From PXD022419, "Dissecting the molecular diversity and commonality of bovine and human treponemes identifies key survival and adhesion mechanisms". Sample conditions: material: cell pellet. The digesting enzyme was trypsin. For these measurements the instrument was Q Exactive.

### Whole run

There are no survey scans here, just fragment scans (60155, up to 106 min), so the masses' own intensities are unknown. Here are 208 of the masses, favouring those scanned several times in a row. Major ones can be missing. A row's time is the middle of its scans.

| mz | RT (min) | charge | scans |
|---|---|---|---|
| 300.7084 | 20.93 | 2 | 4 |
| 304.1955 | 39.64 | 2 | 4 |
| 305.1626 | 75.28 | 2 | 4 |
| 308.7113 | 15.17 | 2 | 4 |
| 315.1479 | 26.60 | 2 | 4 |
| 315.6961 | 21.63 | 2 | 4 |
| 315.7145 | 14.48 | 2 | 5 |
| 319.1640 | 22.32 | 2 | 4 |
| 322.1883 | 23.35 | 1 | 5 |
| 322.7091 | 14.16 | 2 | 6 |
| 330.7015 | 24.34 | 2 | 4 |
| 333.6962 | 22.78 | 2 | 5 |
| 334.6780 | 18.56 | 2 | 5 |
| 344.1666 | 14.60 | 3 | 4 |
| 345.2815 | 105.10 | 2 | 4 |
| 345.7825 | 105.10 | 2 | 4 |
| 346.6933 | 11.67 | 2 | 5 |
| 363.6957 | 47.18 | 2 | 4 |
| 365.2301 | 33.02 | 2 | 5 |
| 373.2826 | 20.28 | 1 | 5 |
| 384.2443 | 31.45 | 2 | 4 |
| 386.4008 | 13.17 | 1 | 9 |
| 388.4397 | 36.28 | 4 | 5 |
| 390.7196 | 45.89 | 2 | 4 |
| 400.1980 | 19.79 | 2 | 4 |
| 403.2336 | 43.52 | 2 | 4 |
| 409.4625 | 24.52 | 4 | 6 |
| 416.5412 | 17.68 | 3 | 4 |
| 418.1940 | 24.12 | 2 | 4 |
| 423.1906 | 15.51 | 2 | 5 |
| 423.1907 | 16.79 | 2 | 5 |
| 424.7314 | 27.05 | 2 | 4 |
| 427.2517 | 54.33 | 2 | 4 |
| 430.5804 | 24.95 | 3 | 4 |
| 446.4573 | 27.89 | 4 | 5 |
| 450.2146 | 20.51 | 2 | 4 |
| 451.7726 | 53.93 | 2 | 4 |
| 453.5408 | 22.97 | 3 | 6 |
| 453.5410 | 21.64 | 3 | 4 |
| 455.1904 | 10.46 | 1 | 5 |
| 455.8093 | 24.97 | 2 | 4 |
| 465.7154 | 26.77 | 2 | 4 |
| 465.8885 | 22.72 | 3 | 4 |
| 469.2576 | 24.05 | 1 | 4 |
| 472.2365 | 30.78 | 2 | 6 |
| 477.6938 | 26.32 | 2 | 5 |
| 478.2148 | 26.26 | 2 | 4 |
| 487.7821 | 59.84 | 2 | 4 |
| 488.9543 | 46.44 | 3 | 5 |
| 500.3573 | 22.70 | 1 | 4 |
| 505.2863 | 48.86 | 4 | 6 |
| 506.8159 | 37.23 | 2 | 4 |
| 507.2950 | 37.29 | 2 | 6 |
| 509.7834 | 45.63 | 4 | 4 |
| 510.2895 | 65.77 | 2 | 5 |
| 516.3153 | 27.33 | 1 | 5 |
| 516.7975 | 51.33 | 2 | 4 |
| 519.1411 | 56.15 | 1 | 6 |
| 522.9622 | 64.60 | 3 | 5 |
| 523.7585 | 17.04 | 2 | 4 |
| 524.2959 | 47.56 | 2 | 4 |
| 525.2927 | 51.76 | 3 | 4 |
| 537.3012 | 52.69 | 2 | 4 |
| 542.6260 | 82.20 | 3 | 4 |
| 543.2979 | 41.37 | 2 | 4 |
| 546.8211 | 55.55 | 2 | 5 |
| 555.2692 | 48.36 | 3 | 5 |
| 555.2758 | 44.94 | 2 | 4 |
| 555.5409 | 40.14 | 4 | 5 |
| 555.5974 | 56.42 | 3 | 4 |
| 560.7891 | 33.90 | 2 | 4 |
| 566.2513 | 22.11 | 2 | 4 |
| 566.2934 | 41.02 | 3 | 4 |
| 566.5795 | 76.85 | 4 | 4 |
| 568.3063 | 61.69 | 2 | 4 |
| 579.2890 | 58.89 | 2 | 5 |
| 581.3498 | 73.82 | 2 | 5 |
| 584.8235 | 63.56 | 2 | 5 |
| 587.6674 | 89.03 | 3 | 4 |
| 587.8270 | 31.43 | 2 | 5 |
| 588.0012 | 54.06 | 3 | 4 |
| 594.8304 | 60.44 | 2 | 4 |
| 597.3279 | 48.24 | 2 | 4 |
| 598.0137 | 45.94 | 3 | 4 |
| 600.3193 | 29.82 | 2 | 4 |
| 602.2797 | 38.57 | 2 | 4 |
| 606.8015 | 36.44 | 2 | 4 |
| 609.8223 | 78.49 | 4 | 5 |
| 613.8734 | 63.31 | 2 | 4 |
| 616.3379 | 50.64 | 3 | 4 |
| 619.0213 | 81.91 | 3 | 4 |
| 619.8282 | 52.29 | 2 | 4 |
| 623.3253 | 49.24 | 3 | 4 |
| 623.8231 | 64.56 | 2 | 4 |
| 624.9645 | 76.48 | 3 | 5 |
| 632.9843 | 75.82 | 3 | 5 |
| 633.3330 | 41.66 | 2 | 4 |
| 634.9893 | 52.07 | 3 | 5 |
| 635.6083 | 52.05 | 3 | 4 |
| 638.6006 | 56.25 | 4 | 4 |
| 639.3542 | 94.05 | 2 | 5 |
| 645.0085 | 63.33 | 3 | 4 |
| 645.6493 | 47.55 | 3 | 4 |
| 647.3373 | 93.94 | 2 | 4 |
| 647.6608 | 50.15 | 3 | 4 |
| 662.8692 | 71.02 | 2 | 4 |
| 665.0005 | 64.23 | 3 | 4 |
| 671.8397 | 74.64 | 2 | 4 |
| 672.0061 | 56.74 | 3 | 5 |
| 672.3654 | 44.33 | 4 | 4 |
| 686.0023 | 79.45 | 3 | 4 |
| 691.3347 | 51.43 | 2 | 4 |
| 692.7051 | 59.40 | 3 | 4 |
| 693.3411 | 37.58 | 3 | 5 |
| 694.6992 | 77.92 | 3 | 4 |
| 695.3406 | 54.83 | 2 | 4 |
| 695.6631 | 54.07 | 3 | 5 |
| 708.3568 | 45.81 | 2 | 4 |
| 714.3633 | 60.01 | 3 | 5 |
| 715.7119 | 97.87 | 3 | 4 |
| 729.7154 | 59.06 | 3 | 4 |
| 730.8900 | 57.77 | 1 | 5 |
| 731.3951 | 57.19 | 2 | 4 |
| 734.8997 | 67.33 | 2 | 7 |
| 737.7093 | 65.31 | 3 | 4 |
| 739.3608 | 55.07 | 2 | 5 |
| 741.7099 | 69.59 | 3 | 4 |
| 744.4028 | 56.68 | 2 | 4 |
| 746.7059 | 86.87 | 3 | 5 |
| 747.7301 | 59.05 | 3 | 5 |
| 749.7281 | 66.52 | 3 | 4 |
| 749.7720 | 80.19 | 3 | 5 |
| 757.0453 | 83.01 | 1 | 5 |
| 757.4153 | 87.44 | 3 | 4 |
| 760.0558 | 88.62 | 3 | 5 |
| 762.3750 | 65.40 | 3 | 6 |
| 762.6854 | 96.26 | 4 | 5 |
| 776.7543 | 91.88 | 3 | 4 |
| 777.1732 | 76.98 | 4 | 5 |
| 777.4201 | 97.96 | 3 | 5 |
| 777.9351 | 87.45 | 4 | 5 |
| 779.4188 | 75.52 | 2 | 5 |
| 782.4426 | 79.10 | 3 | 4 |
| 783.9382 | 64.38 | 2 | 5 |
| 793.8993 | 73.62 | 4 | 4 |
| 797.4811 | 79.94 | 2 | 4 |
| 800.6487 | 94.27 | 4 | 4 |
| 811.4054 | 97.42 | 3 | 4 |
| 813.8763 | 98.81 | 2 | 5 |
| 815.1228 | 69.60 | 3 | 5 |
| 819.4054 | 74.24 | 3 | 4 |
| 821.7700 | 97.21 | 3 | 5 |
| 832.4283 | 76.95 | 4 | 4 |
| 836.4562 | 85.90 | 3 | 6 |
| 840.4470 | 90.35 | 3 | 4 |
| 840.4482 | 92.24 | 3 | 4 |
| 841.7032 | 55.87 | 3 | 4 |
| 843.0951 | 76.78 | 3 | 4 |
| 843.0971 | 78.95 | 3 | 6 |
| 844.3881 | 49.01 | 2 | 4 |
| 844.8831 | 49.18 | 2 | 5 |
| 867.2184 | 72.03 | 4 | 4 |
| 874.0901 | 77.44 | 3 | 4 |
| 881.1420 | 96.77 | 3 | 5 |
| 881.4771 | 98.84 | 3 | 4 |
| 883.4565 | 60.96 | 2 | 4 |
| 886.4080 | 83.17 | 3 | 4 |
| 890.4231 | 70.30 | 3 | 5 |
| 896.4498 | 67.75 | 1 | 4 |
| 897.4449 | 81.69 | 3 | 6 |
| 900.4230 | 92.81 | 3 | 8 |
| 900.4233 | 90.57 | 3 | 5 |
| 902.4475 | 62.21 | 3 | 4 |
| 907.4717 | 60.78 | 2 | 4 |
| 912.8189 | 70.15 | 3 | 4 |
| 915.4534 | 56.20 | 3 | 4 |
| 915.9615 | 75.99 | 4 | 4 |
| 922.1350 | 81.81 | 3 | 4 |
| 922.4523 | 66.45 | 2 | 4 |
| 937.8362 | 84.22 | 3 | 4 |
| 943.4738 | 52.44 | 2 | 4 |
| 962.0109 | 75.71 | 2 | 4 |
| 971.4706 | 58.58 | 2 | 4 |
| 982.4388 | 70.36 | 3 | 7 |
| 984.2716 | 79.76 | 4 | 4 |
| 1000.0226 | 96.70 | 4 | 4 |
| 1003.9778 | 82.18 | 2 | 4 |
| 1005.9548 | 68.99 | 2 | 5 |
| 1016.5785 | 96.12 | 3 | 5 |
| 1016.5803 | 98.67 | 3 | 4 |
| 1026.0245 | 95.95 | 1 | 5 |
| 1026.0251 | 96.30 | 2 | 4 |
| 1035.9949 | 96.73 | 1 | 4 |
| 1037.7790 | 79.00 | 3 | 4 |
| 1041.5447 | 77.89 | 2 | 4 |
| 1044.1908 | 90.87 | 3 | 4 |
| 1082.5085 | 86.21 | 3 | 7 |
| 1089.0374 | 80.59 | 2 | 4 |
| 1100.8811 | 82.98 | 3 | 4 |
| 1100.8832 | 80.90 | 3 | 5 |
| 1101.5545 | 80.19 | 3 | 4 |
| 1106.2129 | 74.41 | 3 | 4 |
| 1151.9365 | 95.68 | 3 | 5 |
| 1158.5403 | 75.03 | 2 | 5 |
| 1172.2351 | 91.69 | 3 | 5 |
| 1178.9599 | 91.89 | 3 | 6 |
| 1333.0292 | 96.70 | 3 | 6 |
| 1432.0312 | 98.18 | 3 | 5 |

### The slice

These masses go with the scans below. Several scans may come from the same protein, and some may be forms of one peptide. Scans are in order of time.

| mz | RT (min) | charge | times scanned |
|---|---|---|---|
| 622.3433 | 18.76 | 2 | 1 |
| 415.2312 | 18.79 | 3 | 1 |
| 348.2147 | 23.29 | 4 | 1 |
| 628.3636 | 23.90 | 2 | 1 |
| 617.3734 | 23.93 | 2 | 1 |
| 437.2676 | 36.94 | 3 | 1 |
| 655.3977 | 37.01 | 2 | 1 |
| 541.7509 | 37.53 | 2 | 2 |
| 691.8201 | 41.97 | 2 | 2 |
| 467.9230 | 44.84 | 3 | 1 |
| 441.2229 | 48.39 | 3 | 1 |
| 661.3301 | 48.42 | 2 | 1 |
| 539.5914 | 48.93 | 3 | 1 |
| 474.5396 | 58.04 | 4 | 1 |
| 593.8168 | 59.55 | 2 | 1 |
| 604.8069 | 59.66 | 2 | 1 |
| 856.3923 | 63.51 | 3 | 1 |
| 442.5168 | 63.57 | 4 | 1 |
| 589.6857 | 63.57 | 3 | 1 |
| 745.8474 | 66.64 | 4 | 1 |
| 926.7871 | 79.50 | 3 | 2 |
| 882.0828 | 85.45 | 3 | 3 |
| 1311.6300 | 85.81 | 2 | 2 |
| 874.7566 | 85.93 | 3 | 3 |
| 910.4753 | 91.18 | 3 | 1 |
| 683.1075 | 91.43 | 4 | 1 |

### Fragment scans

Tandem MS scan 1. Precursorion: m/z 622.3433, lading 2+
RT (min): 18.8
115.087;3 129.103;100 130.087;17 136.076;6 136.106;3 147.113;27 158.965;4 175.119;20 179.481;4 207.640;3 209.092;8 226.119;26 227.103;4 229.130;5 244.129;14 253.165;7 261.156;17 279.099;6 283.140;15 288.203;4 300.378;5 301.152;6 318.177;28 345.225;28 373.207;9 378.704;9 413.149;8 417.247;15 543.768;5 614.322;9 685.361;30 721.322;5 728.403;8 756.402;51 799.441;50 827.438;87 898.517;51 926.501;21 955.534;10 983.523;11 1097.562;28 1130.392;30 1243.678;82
Ranking: {"IRDTGAAAAVGNK": "99%"}
Ions assigned: y1-H2O at 129.10, y1-NH3 at 130.09, y1 at 147.11, y2-NH3 at 244.13, b2-NH3 at 253.17, y2 at 261.16, y3-NH3 at 301.15, y3 at 318.18, b8 2+ at 378.70, y4 at 417.25, b6 at 614.32, b7 at 685.36, a8 at 728.40, b8 at 756.40, a9 at 799.44, b9 at 827.44, b10 at 926.50, a11 at 955.53, b11 at 983.52, b12 at 1097.56, precursor at 1243.68

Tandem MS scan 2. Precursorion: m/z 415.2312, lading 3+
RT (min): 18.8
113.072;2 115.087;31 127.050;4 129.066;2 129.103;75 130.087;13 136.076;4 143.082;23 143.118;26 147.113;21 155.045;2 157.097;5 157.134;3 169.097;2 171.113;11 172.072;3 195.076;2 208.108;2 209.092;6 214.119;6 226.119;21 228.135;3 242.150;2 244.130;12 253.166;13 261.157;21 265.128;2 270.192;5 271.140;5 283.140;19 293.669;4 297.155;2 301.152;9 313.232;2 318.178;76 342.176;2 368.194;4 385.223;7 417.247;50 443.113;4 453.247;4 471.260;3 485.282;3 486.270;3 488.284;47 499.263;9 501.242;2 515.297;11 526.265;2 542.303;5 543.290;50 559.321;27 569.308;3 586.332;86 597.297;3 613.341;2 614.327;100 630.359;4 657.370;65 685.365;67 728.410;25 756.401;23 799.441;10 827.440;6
The same neutral mass as scan 1, at another charge and at about the same time. Shared peaks include that scan's b6, b7, b8, b9, y1, y2, y3 and y4.
Ranking: {"IRDTGAAAAVGNK": "99%"}
Ions assigned: AA-CO internal at 115.09, GA internal at 129.07, y1-H2O at 129.10, y1-NH3 at 130.09, AA internal at 143.08, AV-CO internal at 143.12, y1 at 147.11, VG internal at 157.10, AV internal at 171.11, GN internal at 172.07, AAA internal at 214.12, AVG internal at 228.14, AAV internal at 242.15, y2-NH3 at 244.13, b2-NH3 at 253.17, y2 at 261.16, b2 at 270.19, VGN internal at 271.14, y3-NH3 at 301.15, y3 at 318.18, AVGN internal at 342.18, b3-NH3 at 368.19, b3 at 385.22, y4 at 417.25, y5-NH3 at 471.26, b4 at 486.27, y5 at 488.28, a5 at 515.30, b5-NH3 at 526.27, b5 at 543.29, y6 at 559.32, a6 at 586.33, b6-NH3 at 597.30, b6 at 614.33, y7 at 630.36, a7 at 657.37, b7 at 685.37, a8 at 728.41, b8 at 756.40, a9 at 799.44, b9 at 827.44

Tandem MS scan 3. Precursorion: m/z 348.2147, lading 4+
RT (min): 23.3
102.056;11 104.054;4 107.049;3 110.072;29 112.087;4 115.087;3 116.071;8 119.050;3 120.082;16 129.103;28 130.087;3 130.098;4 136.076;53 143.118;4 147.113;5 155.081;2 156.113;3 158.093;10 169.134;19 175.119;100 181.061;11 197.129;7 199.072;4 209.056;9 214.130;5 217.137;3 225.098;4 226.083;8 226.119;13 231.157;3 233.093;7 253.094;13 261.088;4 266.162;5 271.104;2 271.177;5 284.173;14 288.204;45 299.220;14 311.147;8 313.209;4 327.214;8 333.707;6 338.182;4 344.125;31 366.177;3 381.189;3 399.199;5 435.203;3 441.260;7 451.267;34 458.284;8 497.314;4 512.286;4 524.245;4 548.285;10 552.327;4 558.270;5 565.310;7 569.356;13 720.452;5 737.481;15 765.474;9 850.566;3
Ranking: unassigned

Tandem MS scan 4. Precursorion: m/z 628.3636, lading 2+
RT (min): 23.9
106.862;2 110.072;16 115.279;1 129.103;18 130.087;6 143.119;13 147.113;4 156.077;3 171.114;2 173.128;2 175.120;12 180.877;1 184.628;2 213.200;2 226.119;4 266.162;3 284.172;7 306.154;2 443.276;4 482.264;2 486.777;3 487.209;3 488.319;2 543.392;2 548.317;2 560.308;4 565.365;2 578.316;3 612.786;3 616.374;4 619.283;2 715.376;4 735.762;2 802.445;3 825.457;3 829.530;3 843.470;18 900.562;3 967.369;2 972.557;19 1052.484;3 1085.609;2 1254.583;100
Ranking: {"GINKPVIIDHK plus a sodium ion in place of a proton (+21.982 Da), site not determined": "40%", "something unlisted": "60%"}
Ions assigned: immonium H at 110.07, y1-H2O at 129.10, y1-NH3 at 130.09, a2 at 143.12, y1 at 147.11, b2 at 171.11, y2-H2O at 266.16, y2 at 284.17, b9 2+ at 486.78, PVIID[Cation:Na] internal at 560.31, y7-H2O at 825.46, y7 at 843.47, b9 at 972.56, y9 at 1085.61

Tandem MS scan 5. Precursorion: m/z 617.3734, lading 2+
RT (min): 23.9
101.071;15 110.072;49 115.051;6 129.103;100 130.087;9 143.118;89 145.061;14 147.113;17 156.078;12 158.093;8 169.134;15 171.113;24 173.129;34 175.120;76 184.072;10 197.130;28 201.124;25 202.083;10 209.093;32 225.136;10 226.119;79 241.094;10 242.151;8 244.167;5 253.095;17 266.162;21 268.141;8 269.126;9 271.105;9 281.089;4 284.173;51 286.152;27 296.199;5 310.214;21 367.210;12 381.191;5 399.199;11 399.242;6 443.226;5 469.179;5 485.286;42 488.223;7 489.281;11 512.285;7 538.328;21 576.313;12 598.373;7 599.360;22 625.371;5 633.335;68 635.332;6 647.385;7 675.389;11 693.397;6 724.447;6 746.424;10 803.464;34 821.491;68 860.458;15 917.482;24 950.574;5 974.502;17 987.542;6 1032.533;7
Ranking: {"GINKPVIIDHK": "99%"}
Ions assigned: immonium H at 110.07, y1-H2O at 129.10, y1-NH3 at 130.09, a2 at 143.12, y1 at 147.11, b2 at 171.11, y2-H2O at 266.16, y2 at 284.17, PVI internal at 310.21, y3-H2O at 381.19, y3 at 399.20, y4 at 512.29, PVIID internal at 538.33, y5 at 625.37, PVIIDH internal at 675.39, y6 at 724.45, y7 at 821.49, b9 at 950.57

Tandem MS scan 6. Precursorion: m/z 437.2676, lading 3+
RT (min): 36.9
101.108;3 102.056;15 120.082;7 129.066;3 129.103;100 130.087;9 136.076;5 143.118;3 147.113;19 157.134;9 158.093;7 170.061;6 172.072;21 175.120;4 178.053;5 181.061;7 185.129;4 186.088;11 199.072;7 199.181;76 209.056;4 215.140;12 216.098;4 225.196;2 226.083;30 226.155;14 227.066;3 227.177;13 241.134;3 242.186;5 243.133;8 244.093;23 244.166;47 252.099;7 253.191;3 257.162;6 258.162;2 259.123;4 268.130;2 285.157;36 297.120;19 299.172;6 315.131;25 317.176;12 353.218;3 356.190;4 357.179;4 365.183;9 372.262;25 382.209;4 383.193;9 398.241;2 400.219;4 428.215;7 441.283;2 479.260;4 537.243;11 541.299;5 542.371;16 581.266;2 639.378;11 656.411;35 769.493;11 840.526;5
Ranking: {"LIENAINGIKPK": "99%"}
Ions assigned: immonium K at 101.11, immonium E at 102.06, y1-H2O at 129.10, y1-NH3 at 130.09, y1 at 147.11, a2 at 199.18, y2-H2O at 226.16, b2 at 227.18, y2 at 244.17, ING internal at 285.16, ENA-H2O internal at 297.12, NAI internal at 299.17, ENA internal at 315.13, AING internal at 356.19, IEN internal at 357.18, y3 at 372.26, INGI internal at 398.24, IENA internal at 428.22, b5 at 541.30, y5 at 542.37, y6-NH3 at 639.38, y6 at 656.41, y7 at 769.49, y8 at 840.53

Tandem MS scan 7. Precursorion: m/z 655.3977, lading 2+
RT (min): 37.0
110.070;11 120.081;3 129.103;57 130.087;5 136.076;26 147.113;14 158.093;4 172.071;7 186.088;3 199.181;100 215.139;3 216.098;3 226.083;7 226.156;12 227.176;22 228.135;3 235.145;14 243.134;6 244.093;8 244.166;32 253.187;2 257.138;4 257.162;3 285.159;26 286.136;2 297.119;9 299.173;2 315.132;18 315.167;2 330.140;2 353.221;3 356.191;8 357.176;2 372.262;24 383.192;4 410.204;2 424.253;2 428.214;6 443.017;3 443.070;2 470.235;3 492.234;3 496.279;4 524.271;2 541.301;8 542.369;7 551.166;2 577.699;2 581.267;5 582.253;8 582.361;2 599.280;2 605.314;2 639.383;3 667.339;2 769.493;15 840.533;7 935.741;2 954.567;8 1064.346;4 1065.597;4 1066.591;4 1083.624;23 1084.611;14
The same neutral mass as scan 6, in a different charge state and at about the same time. Recurring here: scan 6's b2, b5, y1, y2, y3, y5, y7 and y8.
Ranking: {"LIENAINGIKPK": "99%"}
Ions assigned: y1-H2O at 129.10, y1-NH3 at 130.09, y1 at 147.11, NA-CO internal at 158.09, NG internal at 172.07, NA internal at 186.09, a2 at 199.18, IE-CO internal at 215.14, EN-CO internal at 216.10, EN-H2O internal at 226.08, y2-H2O at 226.16, b2 at 227.18, IN internal at 228.14, IE internal at 243.13, EN internal at 244.09, y2 at 244.17, ING internal at 285.16, ENA-H2O internal at 297.12, NAI internal at 299.17, ENA internal at 315.13, AING internal at 356.19, IEN internal at 357.18, y3 at 372.26, IENA internal at 428.21, b5-NH3 at 524.27, b5 at 541.30, y5 at 542.37, y6-NH3 at 639.38, y7 at 769.49, y8 at 840.53, y9 at 954.57, y10-H2O at 1065.60, y10-NH3 at 1066.59, y10 at 1083.62

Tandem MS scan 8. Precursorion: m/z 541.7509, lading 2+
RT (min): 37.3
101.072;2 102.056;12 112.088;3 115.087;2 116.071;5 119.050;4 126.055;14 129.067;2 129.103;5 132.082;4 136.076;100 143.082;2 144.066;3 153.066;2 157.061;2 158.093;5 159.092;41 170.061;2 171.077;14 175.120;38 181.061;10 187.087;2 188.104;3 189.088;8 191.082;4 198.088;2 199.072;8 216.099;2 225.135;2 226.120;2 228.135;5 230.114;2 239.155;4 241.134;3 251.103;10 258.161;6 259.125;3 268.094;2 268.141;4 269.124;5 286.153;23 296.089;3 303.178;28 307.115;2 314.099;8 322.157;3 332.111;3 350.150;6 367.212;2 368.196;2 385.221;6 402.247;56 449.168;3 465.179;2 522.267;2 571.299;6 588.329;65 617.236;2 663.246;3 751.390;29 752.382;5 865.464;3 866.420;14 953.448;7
Ranking: {"ESDYWVQR": "99%"}
Ions assigned: immonium Q at 101.07, a1 at 102.06, immonium R-NH3 at 112.09, immonium Y at 136.08, y1-NH3 at 158.09, immonium W at 159.09, y1 at 175.12, a2 at 189.09, b2-H2O at 199.07, VQ internal at 228.14, y2-NH3 at 286.15, y2 at 303.18, b3-H2O at 314.10, YW-CO internal at 322.16, b3 at 332.11, YW internal at 350.15, y3-NH3 at 385.22, y3 at 402.25, DYW internal at 465.18, y4-NH3 at 571.30, y4 at 588.33, b5-H2O at 663.25, y5 at 751.39, y6 at 866.42, y7 at 953.45

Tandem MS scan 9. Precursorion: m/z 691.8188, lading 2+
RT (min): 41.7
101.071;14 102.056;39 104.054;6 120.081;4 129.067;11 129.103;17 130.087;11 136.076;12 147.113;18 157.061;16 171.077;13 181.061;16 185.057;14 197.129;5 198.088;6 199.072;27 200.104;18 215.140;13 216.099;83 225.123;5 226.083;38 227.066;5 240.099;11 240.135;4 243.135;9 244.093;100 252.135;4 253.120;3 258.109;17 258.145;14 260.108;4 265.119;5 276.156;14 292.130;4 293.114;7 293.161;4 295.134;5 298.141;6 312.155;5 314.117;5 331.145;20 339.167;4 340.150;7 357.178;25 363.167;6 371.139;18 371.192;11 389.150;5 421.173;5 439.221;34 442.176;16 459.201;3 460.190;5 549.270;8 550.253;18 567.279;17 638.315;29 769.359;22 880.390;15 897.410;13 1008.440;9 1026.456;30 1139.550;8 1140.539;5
Ranking: {"NEIEQMAQYEK": "99%"}
Ions assigned: immonium Q at 101.07, immonium E at 102.06, immonium M at 104.05, y1-H2O at 129.10, y1-NH3 at 130.09, immonium Y at 136.08, y1 at 147.11, AQ internal at 200.10, EI-CO internal at 215.14, a2 at 216.10, EI-H2O internal at 225.12, b2-H2O at 226.08, b2-NH3 at 227.07, EQ-H2O internal at 240.10, EI internal at 243.14, b2 at 244.09, EQ internal at 258.11, y2-H2O at 258.15, QM internal at 260.11, YE-CO internal at 265.12, y2 at 276.16, QY internal at 292.13, YE internal at 293.11, QMA internal at 331.15, b3-H2O at 339.17, b3-NH3 at 340.15, b3 at 357.18, AQY internal at 363.17, EQM-H2O internal at 371.14, IEQ internal at 371.19, EQM internal at 389.15, QYE internal at 421.17, y3 at 439.22, QMAQ internal at 459.20, EQMA internal at 460.19, y4-H2O at 549.27, y4-NH3 at 550.25, y4 at 567.28, y5 at 638.32, y6 at 769.36, y7-NH3 at 880.39, y7 at 897.41, y8-H2O at 1008.44, y8 at 1026.46, y9 at 1139.55

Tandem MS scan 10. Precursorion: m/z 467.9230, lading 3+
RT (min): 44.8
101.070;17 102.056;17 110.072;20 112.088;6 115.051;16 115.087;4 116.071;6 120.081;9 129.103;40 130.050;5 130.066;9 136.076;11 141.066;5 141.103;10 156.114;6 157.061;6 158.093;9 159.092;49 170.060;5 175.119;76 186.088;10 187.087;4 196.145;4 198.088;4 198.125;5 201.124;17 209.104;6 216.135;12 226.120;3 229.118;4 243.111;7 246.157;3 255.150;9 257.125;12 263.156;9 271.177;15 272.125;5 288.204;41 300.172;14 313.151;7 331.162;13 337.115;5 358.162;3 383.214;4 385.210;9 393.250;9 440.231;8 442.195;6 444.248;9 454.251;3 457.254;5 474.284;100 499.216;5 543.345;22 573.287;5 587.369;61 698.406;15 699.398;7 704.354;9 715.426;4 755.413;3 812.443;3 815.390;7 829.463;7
Ranking: {"SKDLEGGQLWLR": "99%"}
Ions assigned: immonium E at 102.06, immonium R-NH3 at 112.09, GG internal at 115.05, y1-NH3 at 158.09, immonium W at 159.09, y1 at 175.12, GQ internal at 186.09, b2-H2O at 198.13, DL-CO internal at 201.12, b2 at 216.14, DL internal at 229.12, GGQ internal at 243.11, y2-NH3 at 271.18, y2 at 288.20, LW internal at 300.17, b3-H2O at 313.15, b3 at 331.16, DLE internal at 358.16, b4 at 444.25, y3-NH3 at 457.25, y3 at 474.28, b5 at 573.29, y4 at 587.37, y5-NH3 at 698.41, y5 at 715.43, y7-NH3 at 812.44, b8 at 815.39, y7 at 829.46

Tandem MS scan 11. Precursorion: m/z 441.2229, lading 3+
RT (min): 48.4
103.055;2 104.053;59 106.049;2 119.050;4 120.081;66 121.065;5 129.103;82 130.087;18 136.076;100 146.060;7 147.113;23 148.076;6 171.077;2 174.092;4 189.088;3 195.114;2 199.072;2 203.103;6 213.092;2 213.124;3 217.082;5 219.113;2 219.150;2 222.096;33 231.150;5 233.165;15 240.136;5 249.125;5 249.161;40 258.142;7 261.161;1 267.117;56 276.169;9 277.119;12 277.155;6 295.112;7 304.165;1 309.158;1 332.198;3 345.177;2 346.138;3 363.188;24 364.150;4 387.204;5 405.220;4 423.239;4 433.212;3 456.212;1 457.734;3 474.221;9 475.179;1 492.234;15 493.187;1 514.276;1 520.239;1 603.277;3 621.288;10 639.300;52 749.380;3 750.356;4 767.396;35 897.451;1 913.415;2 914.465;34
Ranking: {"MYIFKFESEK": "99%"}
Ions assigned: immonium M at 104.05, immonium F at 120.08, y1-H2O at 129.10, y1-NH3 at 130.09, immonium Y at 136.08, y1 at 147.11, ES-CO internal at 189.09, ES-H2O internal at 199.07, ES internal at 217.08, IF-CO internal at 233.17, FE-CO internal at 249.13, YI-CO internal at 249.16, y2-H2O at 258.14, IF internal at 261.16, a2 at 267.12, FK internal at 276.17, FE internal at 277.12, YI internal at 277.16, b2 at 295.11, y3-H2O at 345.18, FES-H2O internal at 346.14, y3 at 363.19, FES internal at 364.15, FKF internal at 423.24, y7 2+ at 457.73, y4-H2O at 474.22, y4 at 492.23, y8 2+ at 514.28, y5-H2O at 621.29, y5 at 639.30, y6-H2O at 749.38, y6 at 767.40, y7 at 914.47

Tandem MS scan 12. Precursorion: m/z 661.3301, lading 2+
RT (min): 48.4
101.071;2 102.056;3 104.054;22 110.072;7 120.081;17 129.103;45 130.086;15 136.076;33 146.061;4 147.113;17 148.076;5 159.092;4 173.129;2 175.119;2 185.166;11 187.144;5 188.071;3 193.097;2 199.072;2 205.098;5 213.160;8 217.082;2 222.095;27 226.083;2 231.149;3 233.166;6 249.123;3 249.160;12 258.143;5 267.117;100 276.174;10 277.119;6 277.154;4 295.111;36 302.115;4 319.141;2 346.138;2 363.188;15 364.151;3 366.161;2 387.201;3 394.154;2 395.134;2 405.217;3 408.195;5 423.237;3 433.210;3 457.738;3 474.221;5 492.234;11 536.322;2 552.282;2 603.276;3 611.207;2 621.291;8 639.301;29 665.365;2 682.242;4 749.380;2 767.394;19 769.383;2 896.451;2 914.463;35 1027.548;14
Same neutral mass as scan 11, in a different charge state and at about the same time. Recurring here: that scan's b2, y1, y3, y4, y5, y6, y7 and y7 2+.
Ranking: {"MYIFKFESEK": "99%"}
Ions assigned: immonium E at 102.06, immonium M at 104.05, immonium F at 120.08, y1-H2O at 129.10, y1-NH3 at 130.09, immonium Y at 136.08, y1 at 147.11, ES-H2O internal at 199.07, ES internal at 217.08, FE-CO internal at 249.12, YI-CO internal at 249.16, y2-H2O at 258.14, a2 at 267.12, FE internal at 277.12, YI internal at 277.15, b2 at 295.11, FES-H2O internal at 346.14, y3 at 363.19, FES internal at 364.15, KFE-H2O internal at 387.20, KFE internal at 405.22, b3 at 408.20, FKF internal at 423.24, y7 2+ at 457.74, y4-H2O at 474.22, y4 at 492.23, IFKF internal at 536.32, FKFE internal at 552.28, y5-H2O at 621.29, y5 at 639.30, y6-H2O at 749.38, y6 at 767.39, y7-H2O at 896.45, y7 at 914.46, y8 at 1027.55

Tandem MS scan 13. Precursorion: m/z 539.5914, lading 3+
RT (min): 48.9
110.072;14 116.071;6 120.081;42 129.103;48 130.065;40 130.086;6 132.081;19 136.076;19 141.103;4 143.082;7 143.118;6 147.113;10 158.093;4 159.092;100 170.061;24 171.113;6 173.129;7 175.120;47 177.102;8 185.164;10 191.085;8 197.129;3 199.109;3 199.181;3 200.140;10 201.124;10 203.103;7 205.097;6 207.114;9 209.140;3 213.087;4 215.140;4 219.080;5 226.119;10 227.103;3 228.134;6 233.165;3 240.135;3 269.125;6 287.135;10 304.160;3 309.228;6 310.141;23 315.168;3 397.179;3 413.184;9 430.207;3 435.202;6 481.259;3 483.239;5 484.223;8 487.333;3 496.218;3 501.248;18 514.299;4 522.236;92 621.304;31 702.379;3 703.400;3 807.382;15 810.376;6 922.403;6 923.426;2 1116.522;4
Ranking: {"WDKAPPDWVSMER": "99%"}
Ions assigned: y1-NH3 at 158.09, immonium W at 159.09, y1 at 175.12, SM-CO internal at 191.09, KA internal at 200.14, PD internal at 213.09, SM internal at 219.08, y2-NH3 at 287.14, y2 at 304.16, PPD internal at 310.14, DKA internal at 315.17, b7-NH3 2+ at 397.18, b3-NH3 at 413.18, b3 at 430.21, y3 at 435.20, b4-H2O at 483.24, b4-NH3 at 484.22, PPDW internal at 496.22, b4 at 501.25, y4 at 522.24, y5 at 621.30, y6 at 807.38, b7 at 810.38, y7 at 922.40, y9 at 1116.52

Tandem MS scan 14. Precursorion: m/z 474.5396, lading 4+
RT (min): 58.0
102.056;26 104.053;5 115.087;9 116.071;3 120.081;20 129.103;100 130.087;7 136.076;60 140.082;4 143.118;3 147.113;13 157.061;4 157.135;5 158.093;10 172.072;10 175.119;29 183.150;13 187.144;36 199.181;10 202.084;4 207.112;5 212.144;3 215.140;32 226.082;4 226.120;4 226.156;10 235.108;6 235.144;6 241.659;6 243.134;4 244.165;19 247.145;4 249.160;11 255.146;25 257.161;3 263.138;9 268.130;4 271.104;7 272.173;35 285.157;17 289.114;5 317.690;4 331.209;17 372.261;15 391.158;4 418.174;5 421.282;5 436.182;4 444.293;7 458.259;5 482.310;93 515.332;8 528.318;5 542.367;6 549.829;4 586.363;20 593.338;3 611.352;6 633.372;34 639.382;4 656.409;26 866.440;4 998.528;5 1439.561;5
Compared with scan 6, this peptide measures about 585.35 Da heavier. The peaks in common include that scan's y1, y2, y3, y5 and y6.
Ranking: {"KTLDKLIENAINGIKPK": "90%"}
Ions assigned: immonium E at 102.06, y1-H2O at 129.10, y1-NH3 at 130.09, y1 at 147.11, y2-H2O at 226.16, y2 at 244.17, y3 at 372.26, b4 at 458.26, y5 at 542.37, y6-NH3 at 639.38, y6 at 656.41

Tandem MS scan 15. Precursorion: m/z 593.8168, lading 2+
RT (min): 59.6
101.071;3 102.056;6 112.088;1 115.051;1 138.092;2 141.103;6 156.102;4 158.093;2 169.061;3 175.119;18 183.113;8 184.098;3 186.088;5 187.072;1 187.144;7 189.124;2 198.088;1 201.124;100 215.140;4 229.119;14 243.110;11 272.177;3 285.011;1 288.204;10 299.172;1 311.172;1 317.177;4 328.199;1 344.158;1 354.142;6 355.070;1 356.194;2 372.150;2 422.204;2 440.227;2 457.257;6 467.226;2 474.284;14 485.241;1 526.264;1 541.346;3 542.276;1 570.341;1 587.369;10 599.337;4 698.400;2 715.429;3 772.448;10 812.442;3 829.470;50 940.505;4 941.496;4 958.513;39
Compared with scan 10, this peptide measures about 215.13 Da lighter. The peaks in common include scan 10's y1, y2, y3, y4, y5 and y7. Shifted by that mass: that scan's b4 to 229.12 (b2 here).
Ranking: {"DLEGGQLWLR": "99%"}
Ions assigned: immonium Q at 101.07, immonium E at 102.06, immonium R-NH3 at 112.09, GG internal at 115.05, y1-NH3 at 158.09, EG-H2O internal at 169.06, y1 at 175.12, GQ internal at 186.09, EG internal at 187.07, a2 at 201.12, b2 at 229.12, GGQ internal at 243.11, y2 at 288.20, GQL internal at 299.17, GGQL internal at 356.19, EGGQ internal at 372.15, y3-NH3 at 457.26, y3 at 474.28, y4-NH3 at 570.34, y4 at 587.37, y5-NH3 at 698.40, y5 at 715.43, y6 at 772.45, y7-NH3 at 812.44, y7 at 829.47, y8-H2O at 940.51, y8 at 958.51

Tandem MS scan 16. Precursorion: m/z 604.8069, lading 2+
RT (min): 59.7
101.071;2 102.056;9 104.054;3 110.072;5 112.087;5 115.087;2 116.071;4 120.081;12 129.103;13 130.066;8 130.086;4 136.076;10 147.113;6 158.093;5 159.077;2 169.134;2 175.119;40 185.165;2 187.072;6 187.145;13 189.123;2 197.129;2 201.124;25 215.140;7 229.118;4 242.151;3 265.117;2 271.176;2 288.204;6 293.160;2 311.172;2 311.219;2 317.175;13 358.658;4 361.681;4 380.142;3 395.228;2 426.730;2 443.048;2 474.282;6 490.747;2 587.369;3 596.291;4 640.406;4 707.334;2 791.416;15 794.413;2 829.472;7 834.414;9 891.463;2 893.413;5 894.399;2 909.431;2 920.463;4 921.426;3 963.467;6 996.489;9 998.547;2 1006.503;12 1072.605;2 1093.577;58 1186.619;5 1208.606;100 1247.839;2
Against scan 15, this peptide measures about 21.98 Da heavier. The peaks in common include scan 15's b2, y1, y2, y3, y4 and y7.
Ranking: {"DLEGGQLWLR and a sodium ion in place of a proton (+21.982 Da), position not fixed by the fragments": "90%"}
Ions assigned: immonium Q at 101.07, immonium R-NH3 at 112.09, y1-NH3 at 158.09, y1 at 175.12, a2 at 201.12, b2 at 229.12, y2-NH3 at 271.18, y2 at 288.20, b3 at 380.14, y3 at 474.28, y8 2+ at 490.75, y4 at 587.37, precursor-NH3 2+ at 596.29, y7 at 829.47, y8-NH3 at 963.47, y9 at 1093.58, precursor at 1208.61

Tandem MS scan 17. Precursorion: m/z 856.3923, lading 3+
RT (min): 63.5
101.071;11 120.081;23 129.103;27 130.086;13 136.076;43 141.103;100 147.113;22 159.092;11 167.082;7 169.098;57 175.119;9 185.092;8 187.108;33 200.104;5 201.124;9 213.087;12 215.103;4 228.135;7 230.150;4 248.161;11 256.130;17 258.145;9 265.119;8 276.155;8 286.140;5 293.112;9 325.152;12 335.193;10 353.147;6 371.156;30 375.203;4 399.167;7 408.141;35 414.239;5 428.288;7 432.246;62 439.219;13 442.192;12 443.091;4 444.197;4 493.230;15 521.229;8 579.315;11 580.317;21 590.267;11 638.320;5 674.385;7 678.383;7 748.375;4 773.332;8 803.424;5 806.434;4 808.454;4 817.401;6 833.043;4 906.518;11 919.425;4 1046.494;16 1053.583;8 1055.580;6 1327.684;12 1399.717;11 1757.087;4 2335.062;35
Against scan 9, the neutral mass is about 1184.53 Da heavier. Shared peaks include that scan's y1, y2, y3 and y5.
Ranking: {"APPDWVSMERNEIEQM[Oxidation]AQYEK": "60%", "APPDWVSM[Oxidation]ERNEIEQMAQYEK": "30%"}
Ions assigned, taking the likeliest candidate: immonium Q at 101.07, y1-H2O at 129.10, y1-NH3 at 130.09, immonium Y at 136.08, a2 at 141.10, y1 at 147.11, immonium W at 159.09, b2 at 169.10, y2-H2O at 258.15, y2 at 276.16, PDW internal at 399.17, y3 at 439.22, y5 at 638.32, y19-CH4SO at 2335.06

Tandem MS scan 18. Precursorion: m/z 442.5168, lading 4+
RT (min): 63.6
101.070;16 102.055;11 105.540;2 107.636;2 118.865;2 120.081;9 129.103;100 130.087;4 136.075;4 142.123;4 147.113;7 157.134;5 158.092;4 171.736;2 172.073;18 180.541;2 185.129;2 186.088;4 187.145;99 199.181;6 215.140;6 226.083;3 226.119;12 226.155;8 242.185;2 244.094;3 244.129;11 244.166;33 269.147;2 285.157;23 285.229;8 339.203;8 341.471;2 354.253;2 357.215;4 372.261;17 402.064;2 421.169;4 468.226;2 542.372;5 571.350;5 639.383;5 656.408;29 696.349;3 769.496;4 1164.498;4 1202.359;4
Compared with scan 14, this peptide measures about 128.09 Da lighter. Shared peaks include scan 14's y1, y2, y3, y5 and y6.
Ranking: {"TLDKLIENAINGIKPK": "99%"}
Ions assigned: immonium E at 102.06, y1-H2O at 129.10, y1-NH3 at 130.09, y1 at 147.11, AI-CO internal at 157.13, NA-CO internal at 158.09, NG internal at 172.07, AI internal at 185.13, NA internal at 186.09, a2 at 187.15, b2 at 215.14, EN-H2O internal at 226.08, y2-H2O at 226.16, KL internal at 242.19, EN internal at 244.09, DK internal at 244.13, y2 at 244.17, ING internal at 285.16, y3-H2O at 354.25, LDK internal at 357.22, y3 at 372.26, y5 at 542.37, b5 at 571.35, y6-NH3 at 639.38, y6 at 656.41, y7 at 769.50

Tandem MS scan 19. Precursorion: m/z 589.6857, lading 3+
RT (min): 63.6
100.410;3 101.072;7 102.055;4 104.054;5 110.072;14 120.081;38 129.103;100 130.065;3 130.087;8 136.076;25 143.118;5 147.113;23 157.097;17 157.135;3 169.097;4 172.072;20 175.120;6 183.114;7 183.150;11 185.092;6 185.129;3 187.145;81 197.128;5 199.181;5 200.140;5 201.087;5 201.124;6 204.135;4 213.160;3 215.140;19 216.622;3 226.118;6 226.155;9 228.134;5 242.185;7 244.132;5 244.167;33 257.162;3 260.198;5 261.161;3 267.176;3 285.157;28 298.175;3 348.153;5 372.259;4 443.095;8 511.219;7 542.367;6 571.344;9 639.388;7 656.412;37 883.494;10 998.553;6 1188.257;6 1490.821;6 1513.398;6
Same neutral mass as scan 18, at another charge and at about the same time. Recurring here: scan 18's b2, b5, y1, y2, y3, y5 and y6.
Ranking: {"TLDKLIENAINGIKPK": "99%"}
Ions assigned: immonium E at 102.06, y1-H2O at 129.10, y1-NH3 at 130.09, y1 at 147.11, a2 at 187.15, b2-H2O at 197.13, b2 at 215.14, y2-H2O at 226.16, y2 at 244.17, ING internal at 285.16, y3 at 372.26, y5 at 542.37, b5 at 571.34, y6-NH3 at 639.39, y6 at 656.41, b9 at 998.55

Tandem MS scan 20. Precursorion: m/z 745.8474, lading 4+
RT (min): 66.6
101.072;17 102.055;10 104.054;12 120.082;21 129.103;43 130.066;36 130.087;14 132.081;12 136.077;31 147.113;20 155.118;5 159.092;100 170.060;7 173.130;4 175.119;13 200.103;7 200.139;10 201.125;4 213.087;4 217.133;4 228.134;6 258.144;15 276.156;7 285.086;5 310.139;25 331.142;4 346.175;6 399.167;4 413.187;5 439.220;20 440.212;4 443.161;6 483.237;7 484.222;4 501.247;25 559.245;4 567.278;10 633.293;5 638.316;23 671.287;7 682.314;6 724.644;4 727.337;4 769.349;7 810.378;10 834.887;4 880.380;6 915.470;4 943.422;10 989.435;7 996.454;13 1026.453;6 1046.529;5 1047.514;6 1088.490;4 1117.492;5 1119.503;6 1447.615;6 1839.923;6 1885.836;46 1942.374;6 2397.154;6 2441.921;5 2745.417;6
Against scan 13, this peptide measures about 1363.61 Da heavier. The peaks in common include scan 13's b4 and b7. Moved by the same mass: that scan's y4 to 1885.84 (y15 here).
Ranking: {"WDKAPPDWVSMERNEIEQMAQYEK": "90%"}
Ions assigned: immonium Q at 101.07, immonium E at 102.06, immonium M at 104.05, y1-H2O at 129.10, y2-NH3 2+ at 130.07, y1-NH3 at 130.09, immonium Y at 136.08, y1 at 147.11, immonium W at 159.09, AQ internal at 200.10, KA internal at 200.14, PD internal at 213.09, y2-H2O at 258.14, y2 at 276.16, PPD internal at 310.14, QMA internal at 331.14, PDW internal at 399.17, b3-NH3 at 413.19, y3 at 439.22, y7-H2O 2+ at 440.21, b4-H2O at 483.24, b4-NH3 at 484.22, b4 at 501.25, y4 at 567.28, y5 at 638.32, y6 at 769.35, b7 at 810.38, y7-NH3 at 880.38, y15 2+ at 943.42, b8 at 996.45, y8 at 1026.45, y15 at 1885.84

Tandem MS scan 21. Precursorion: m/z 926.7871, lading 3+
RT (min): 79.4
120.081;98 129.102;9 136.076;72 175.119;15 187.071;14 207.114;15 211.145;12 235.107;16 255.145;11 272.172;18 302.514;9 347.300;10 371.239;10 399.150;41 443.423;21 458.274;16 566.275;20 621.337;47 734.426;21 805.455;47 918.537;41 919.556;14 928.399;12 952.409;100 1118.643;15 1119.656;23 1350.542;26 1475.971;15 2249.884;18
Ranking: {"RFFDAEGEPEGDFYTVLALYSVPR": "99%"}
Ions assigned: immonium F at 120.08, immonium Y at 136.08, y1 at 175.12, DA internal at 187.07, y2-NH3 at 255.15, y2 at 272.17, y3 at 371.24, PEGD internal at 399.15, y4 at 458.27, b4 at 566.28, y5 at 621.34, y6 at 734.43, y7 at 805.46, y8 at 918.54, b8 at 952.41, y10 at 1118.64, b12 at 1350.54

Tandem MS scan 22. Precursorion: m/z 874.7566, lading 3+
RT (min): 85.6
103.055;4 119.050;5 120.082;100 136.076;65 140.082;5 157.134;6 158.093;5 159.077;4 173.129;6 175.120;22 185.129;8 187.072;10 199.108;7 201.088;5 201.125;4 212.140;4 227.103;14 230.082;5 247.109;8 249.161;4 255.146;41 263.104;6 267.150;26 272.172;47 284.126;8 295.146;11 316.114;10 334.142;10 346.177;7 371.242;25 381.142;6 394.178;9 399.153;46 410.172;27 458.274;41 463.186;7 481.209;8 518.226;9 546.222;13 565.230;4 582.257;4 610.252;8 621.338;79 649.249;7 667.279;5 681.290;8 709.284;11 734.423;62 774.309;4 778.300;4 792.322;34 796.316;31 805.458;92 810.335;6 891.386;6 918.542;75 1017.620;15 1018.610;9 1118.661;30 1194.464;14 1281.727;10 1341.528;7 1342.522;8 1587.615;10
Compared with scan 21, the neutral mass is about 156.09 Da lighter. The peaks in common include that scan's y2, y3, y4, y5, y6, y7, y8 and y10. Moved by the same mass: that scan's b8 to 796.32 (b7 here), b12 to 1194.46 (b11 here).
Ranking: {"FFDAEGEPEGDFYTVLALYSVPR": "99%"}
Ions assigned: immonium F at 120.08, immonium Y at 136.08, LA-CO internal at 157.13, y1-NH3 at 158.09, DA-CO internal at 159.08, TV-CO internal at 173.13, y1 at 175.12, LA internal at 185.13, DA internal at 187.07, EP-CO internal at 199.11, AE internal at 201.09, TV internal at 201.13, EP internal at 227.10, y2-NH3 at 255.15, FD internal at 263.10, a2 at 267.15, y2 at 272.17, GEP internal at 284.13, b2 at 295.15, DAE internal at 316.11, FDA internal at 334.14, y3 at 371.24, PEGD internal at 399.15, b3 at 410.17, y4 at 458.27, FDAE internal at 463.19, b4 at 481.21, PEGDF internal at 546.22, a5 at 582.26, b5 at 610.25, y5 at 621.34, b6 at 667.28, PEGDFY internal at 709.28, y6 at 734.42, b7-H2O at 778.30, b7 at 796.32, y7 at 805.46, y8 at 918.54, y9 at 1017.62, y10 at 1118.66, b11 at 1194.46, y11 at 1281.73, b12 at 1341.53, b12 isotope at 1342.52

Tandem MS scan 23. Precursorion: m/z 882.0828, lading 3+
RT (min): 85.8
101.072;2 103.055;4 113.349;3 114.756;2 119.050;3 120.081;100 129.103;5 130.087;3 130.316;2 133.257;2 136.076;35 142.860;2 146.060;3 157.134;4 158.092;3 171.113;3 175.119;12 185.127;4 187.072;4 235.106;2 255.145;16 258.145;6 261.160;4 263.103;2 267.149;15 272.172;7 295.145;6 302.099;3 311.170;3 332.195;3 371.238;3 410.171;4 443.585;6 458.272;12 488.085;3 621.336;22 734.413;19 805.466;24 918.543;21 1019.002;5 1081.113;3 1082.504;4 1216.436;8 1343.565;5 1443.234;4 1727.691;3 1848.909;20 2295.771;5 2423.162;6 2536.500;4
Relative to scan 22, the neutral mass is about 21.98 Da heavier. Recurring here: scan 22's y1, y2, y3, y4, y5, y6, y7 and y8. Shifted by that mass: that scan's b11 to 1216.44.
Ranking: {"FFDAEGEPEGDFYTVLALYSVPR + a sodium ion in place of a proton (+21.982 Da) (site open)": "90%"}
Ions assigned: immonium F at 120.08, immonium Y at 136.08, LA-CO internal at 157.13, y1-NH3 at 158.09, y1 at 175.12, LA internal at 185.13, DA internal at 187.07, FD-CO internal at 235.11, y2-NH3 at 255.15, FD internal at 263.10, a2 at 267.15, y2 at 272.17, b2 at 295.15, y5 2+ at 311.17, y3 at 371.24, b3 at 410.17, y4 at 458.27, y5 at 621.34, y6 at 734.41, y7 at 805.47, y8 at 918.54, y19 2+ at 1082.50, b11 at 1216.44, y16 at 1848.91

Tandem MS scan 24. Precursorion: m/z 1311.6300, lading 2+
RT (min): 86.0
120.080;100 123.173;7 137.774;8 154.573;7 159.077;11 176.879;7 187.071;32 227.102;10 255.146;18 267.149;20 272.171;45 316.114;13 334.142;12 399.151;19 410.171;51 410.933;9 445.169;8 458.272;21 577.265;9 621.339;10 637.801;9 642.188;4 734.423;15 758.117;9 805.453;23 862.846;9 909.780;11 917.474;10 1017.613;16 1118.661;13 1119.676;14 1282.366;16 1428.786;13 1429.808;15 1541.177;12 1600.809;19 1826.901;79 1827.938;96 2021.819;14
Same neutral mass as scan 22, in a different charge state and at about the same time. Recurring here: scan 22's b3, y2, y4, y5, y6, y7, y9 and y10.
Ranking: {"FFDAEGEPEGDFYTVLALYSVPR": "99%"}
Ions assigned: immonium F at 120.08, DA-CO internal at 159.08, DA internal at 187.07, EP internal at 227.10, y2-NH3 at 255.15, a2 at 267.15, y2 at 272.17, DAE internal at 316.11, FDA internal at 334.14, PEGD internal at 399.15, b3 at 410.17, y4 at 458.27, y5 at 621.34, y6 at 734.42, y7 at 805.45, y9 at 1017.61, y10 at 1118.66, y12 at 1428.79, y14 at 1600.81, y16 at 1826.90

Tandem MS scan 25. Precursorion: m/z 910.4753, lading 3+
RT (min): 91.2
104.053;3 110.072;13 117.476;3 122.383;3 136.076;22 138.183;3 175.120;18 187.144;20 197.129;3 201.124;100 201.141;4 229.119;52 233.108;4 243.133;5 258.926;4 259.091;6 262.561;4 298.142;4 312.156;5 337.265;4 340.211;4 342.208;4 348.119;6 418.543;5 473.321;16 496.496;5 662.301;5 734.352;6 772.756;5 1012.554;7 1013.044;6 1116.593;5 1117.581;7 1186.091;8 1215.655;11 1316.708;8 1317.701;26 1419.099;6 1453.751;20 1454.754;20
Ranking: {"DLLDSYIEEVVHTVSEAEINGIKR": "90%"}
Ions assigned: immonium H at 110.07, immonium Y at 136.08, y1 at 175.12, a2 at 201.12, b2 at 229.12, IE internal at 243.13, EE internal at 259.09, b3 at 342.21, y4 at 473.32, y9-NH3 at 1012.55, y10 at 1116.59, y21-NH3 2+ at 1186.09, y11 at 1215.66, y12 at 1316.71, y13 at 1453.75, y13 isotope at 1454.75

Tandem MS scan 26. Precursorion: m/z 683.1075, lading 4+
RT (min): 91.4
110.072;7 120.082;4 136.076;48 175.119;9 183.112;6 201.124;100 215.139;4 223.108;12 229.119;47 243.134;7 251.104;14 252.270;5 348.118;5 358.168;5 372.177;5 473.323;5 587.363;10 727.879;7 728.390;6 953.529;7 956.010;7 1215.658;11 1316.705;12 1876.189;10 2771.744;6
Same neutral mass as scan 25, in a different charge state and at about the same time. Shared peaks include scan 25's b2, y1, y4, y11 and y12.
Ranking: {"DLLDSYIEEVVHTVSEAEINGIKR": "90%"}
Ions assigned: immonium H at 110.07, immonium Y at 136.08, y1 at 175.12, a2 at 201.12, IE-CO internal at 215.14, SY-CO internal at 223.11, b2 at 229.12, IE internal at 243.13, SY internal at 251.10, IEE internal at 372.18, y4 at 473.32, y5 at 587.36, y11 at 1215.66, y12 at 1316.71

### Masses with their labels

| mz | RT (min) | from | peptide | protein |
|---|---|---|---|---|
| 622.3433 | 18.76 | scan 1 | IRDTGAAAAVGNK | Lipoprotein (A0A0B7GT51) |
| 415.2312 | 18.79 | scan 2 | IRDTGAAAAVGNK | Lipoprotein (A0A0B7GT51) |
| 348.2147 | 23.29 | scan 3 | unassigned | - |
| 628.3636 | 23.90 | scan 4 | GINKPVIIDHK with a sodium ion in place of a proton (+21.982 Da) (unlocalised) (only a guess) | Lipoprotein (A0A0B7GT51), if the peptide is right |
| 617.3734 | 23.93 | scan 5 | GINKPVIIDHK | Lipoprotein (A0A0B7GT51) |
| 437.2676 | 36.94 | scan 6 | LIENAINGIKPK | Lipoprotein (A0A0B7GT51) |
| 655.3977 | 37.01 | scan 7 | LIENAINGIKPK | Lipoprotein (A0A0B7GT51) |
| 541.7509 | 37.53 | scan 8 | ESDYWVQR | Lipoprotein (A0A0B7GT51) |
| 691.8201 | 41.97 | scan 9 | NEIEQMAQYEK | Lipoprotein (A0A0B7GT51) |
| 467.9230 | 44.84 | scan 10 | SKDLEGGQLWLR | Lipoprotein (A0A0B7GT51) |
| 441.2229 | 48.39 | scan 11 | MYIFKFESEK | Lipoprotein (A0A0B7GT51) |
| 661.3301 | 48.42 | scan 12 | MYIFKFESEK | Lipoprotein (A0A0B7GT51) |
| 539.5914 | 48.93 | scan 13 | WDKAPPDWVSMER | Lipoprotein (A0A0B7GT51) |
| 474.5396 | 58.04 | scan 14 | KTLDKLIENAINGIKPK | Lipoprotein (A0A0B7GT51) |
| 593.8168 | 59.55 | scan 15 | DLEGGQLWLR | Lipoprotein (A0A0B7GT51) |
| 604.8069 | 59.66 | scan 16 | DLEGGQLWLR, carrying a sodium ion in place of a proton (+21.982 Da) at an undetermined site | Lipoprotein (A0A0B7GT51) |
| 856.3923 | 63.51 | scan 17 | APPDWVSMERNEIEQM[Oxidation]AQYEK (site uncertain) | Lipoprotein (A0A0B7GT51) |
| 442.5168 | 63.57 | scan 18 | TLDKLIENAINGIKPK | Lipoprotein (A0A0B7GT51) |
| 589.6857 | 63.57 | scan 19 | TLDKLIENAINGIKPK | Lipoprotein (A0A0B7GT51) |
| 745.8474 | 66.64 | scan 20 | WDKAPPDWVSMERNEIEQMAQYEK | Lipoprotein (A0A0B7GT51) |
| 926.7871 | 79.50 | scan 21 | RFFDAEGEPEGDFYTVLALYSVPR | Lipoprotein (A0A0B7GT51) |
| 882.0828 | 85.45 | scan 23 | FFDAEGEPEGDFYTVLALYSVPR plus a sodium ion in place of a proton (+21.982 Da), site not determined | Lipoprotein (A0A0B7GT51) |
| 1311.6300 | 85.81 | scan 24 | FFDAEGEPEGDFYTVLALYSVPR | Lipoprotein (A0A0B7GT51) |
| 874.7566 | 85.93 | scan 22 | FFDAEGEPEGDFYTVLALYSVPR | Lipoprotein (A0A0B7GT51) |
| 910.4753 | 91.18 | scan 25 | DLLDSYIEEVVHTVSEAEINGIKR | Lipoprotein (A0A0B7GT51) |
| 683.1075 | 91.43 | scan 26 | DLLDSYIEEVVHTVSEAEINGIKR | Lipoprotein (A0A0B7GT51) |

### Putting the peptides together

- Scans 1, 2, 5, 6, 7, 8, 9, 10, 11, 12, 13, 14, 15, 16, 17, 18, 19, 20, 21, 22, 23, 24, 25 and 26: 16 peptides of Lipoprotein (FUT82_13800, A0A0B7GT51, Treponema phagedenis). These scans cover residues 25-35, 39-84 and 100-185 of its 204 residues. Scan 4 may belong here too.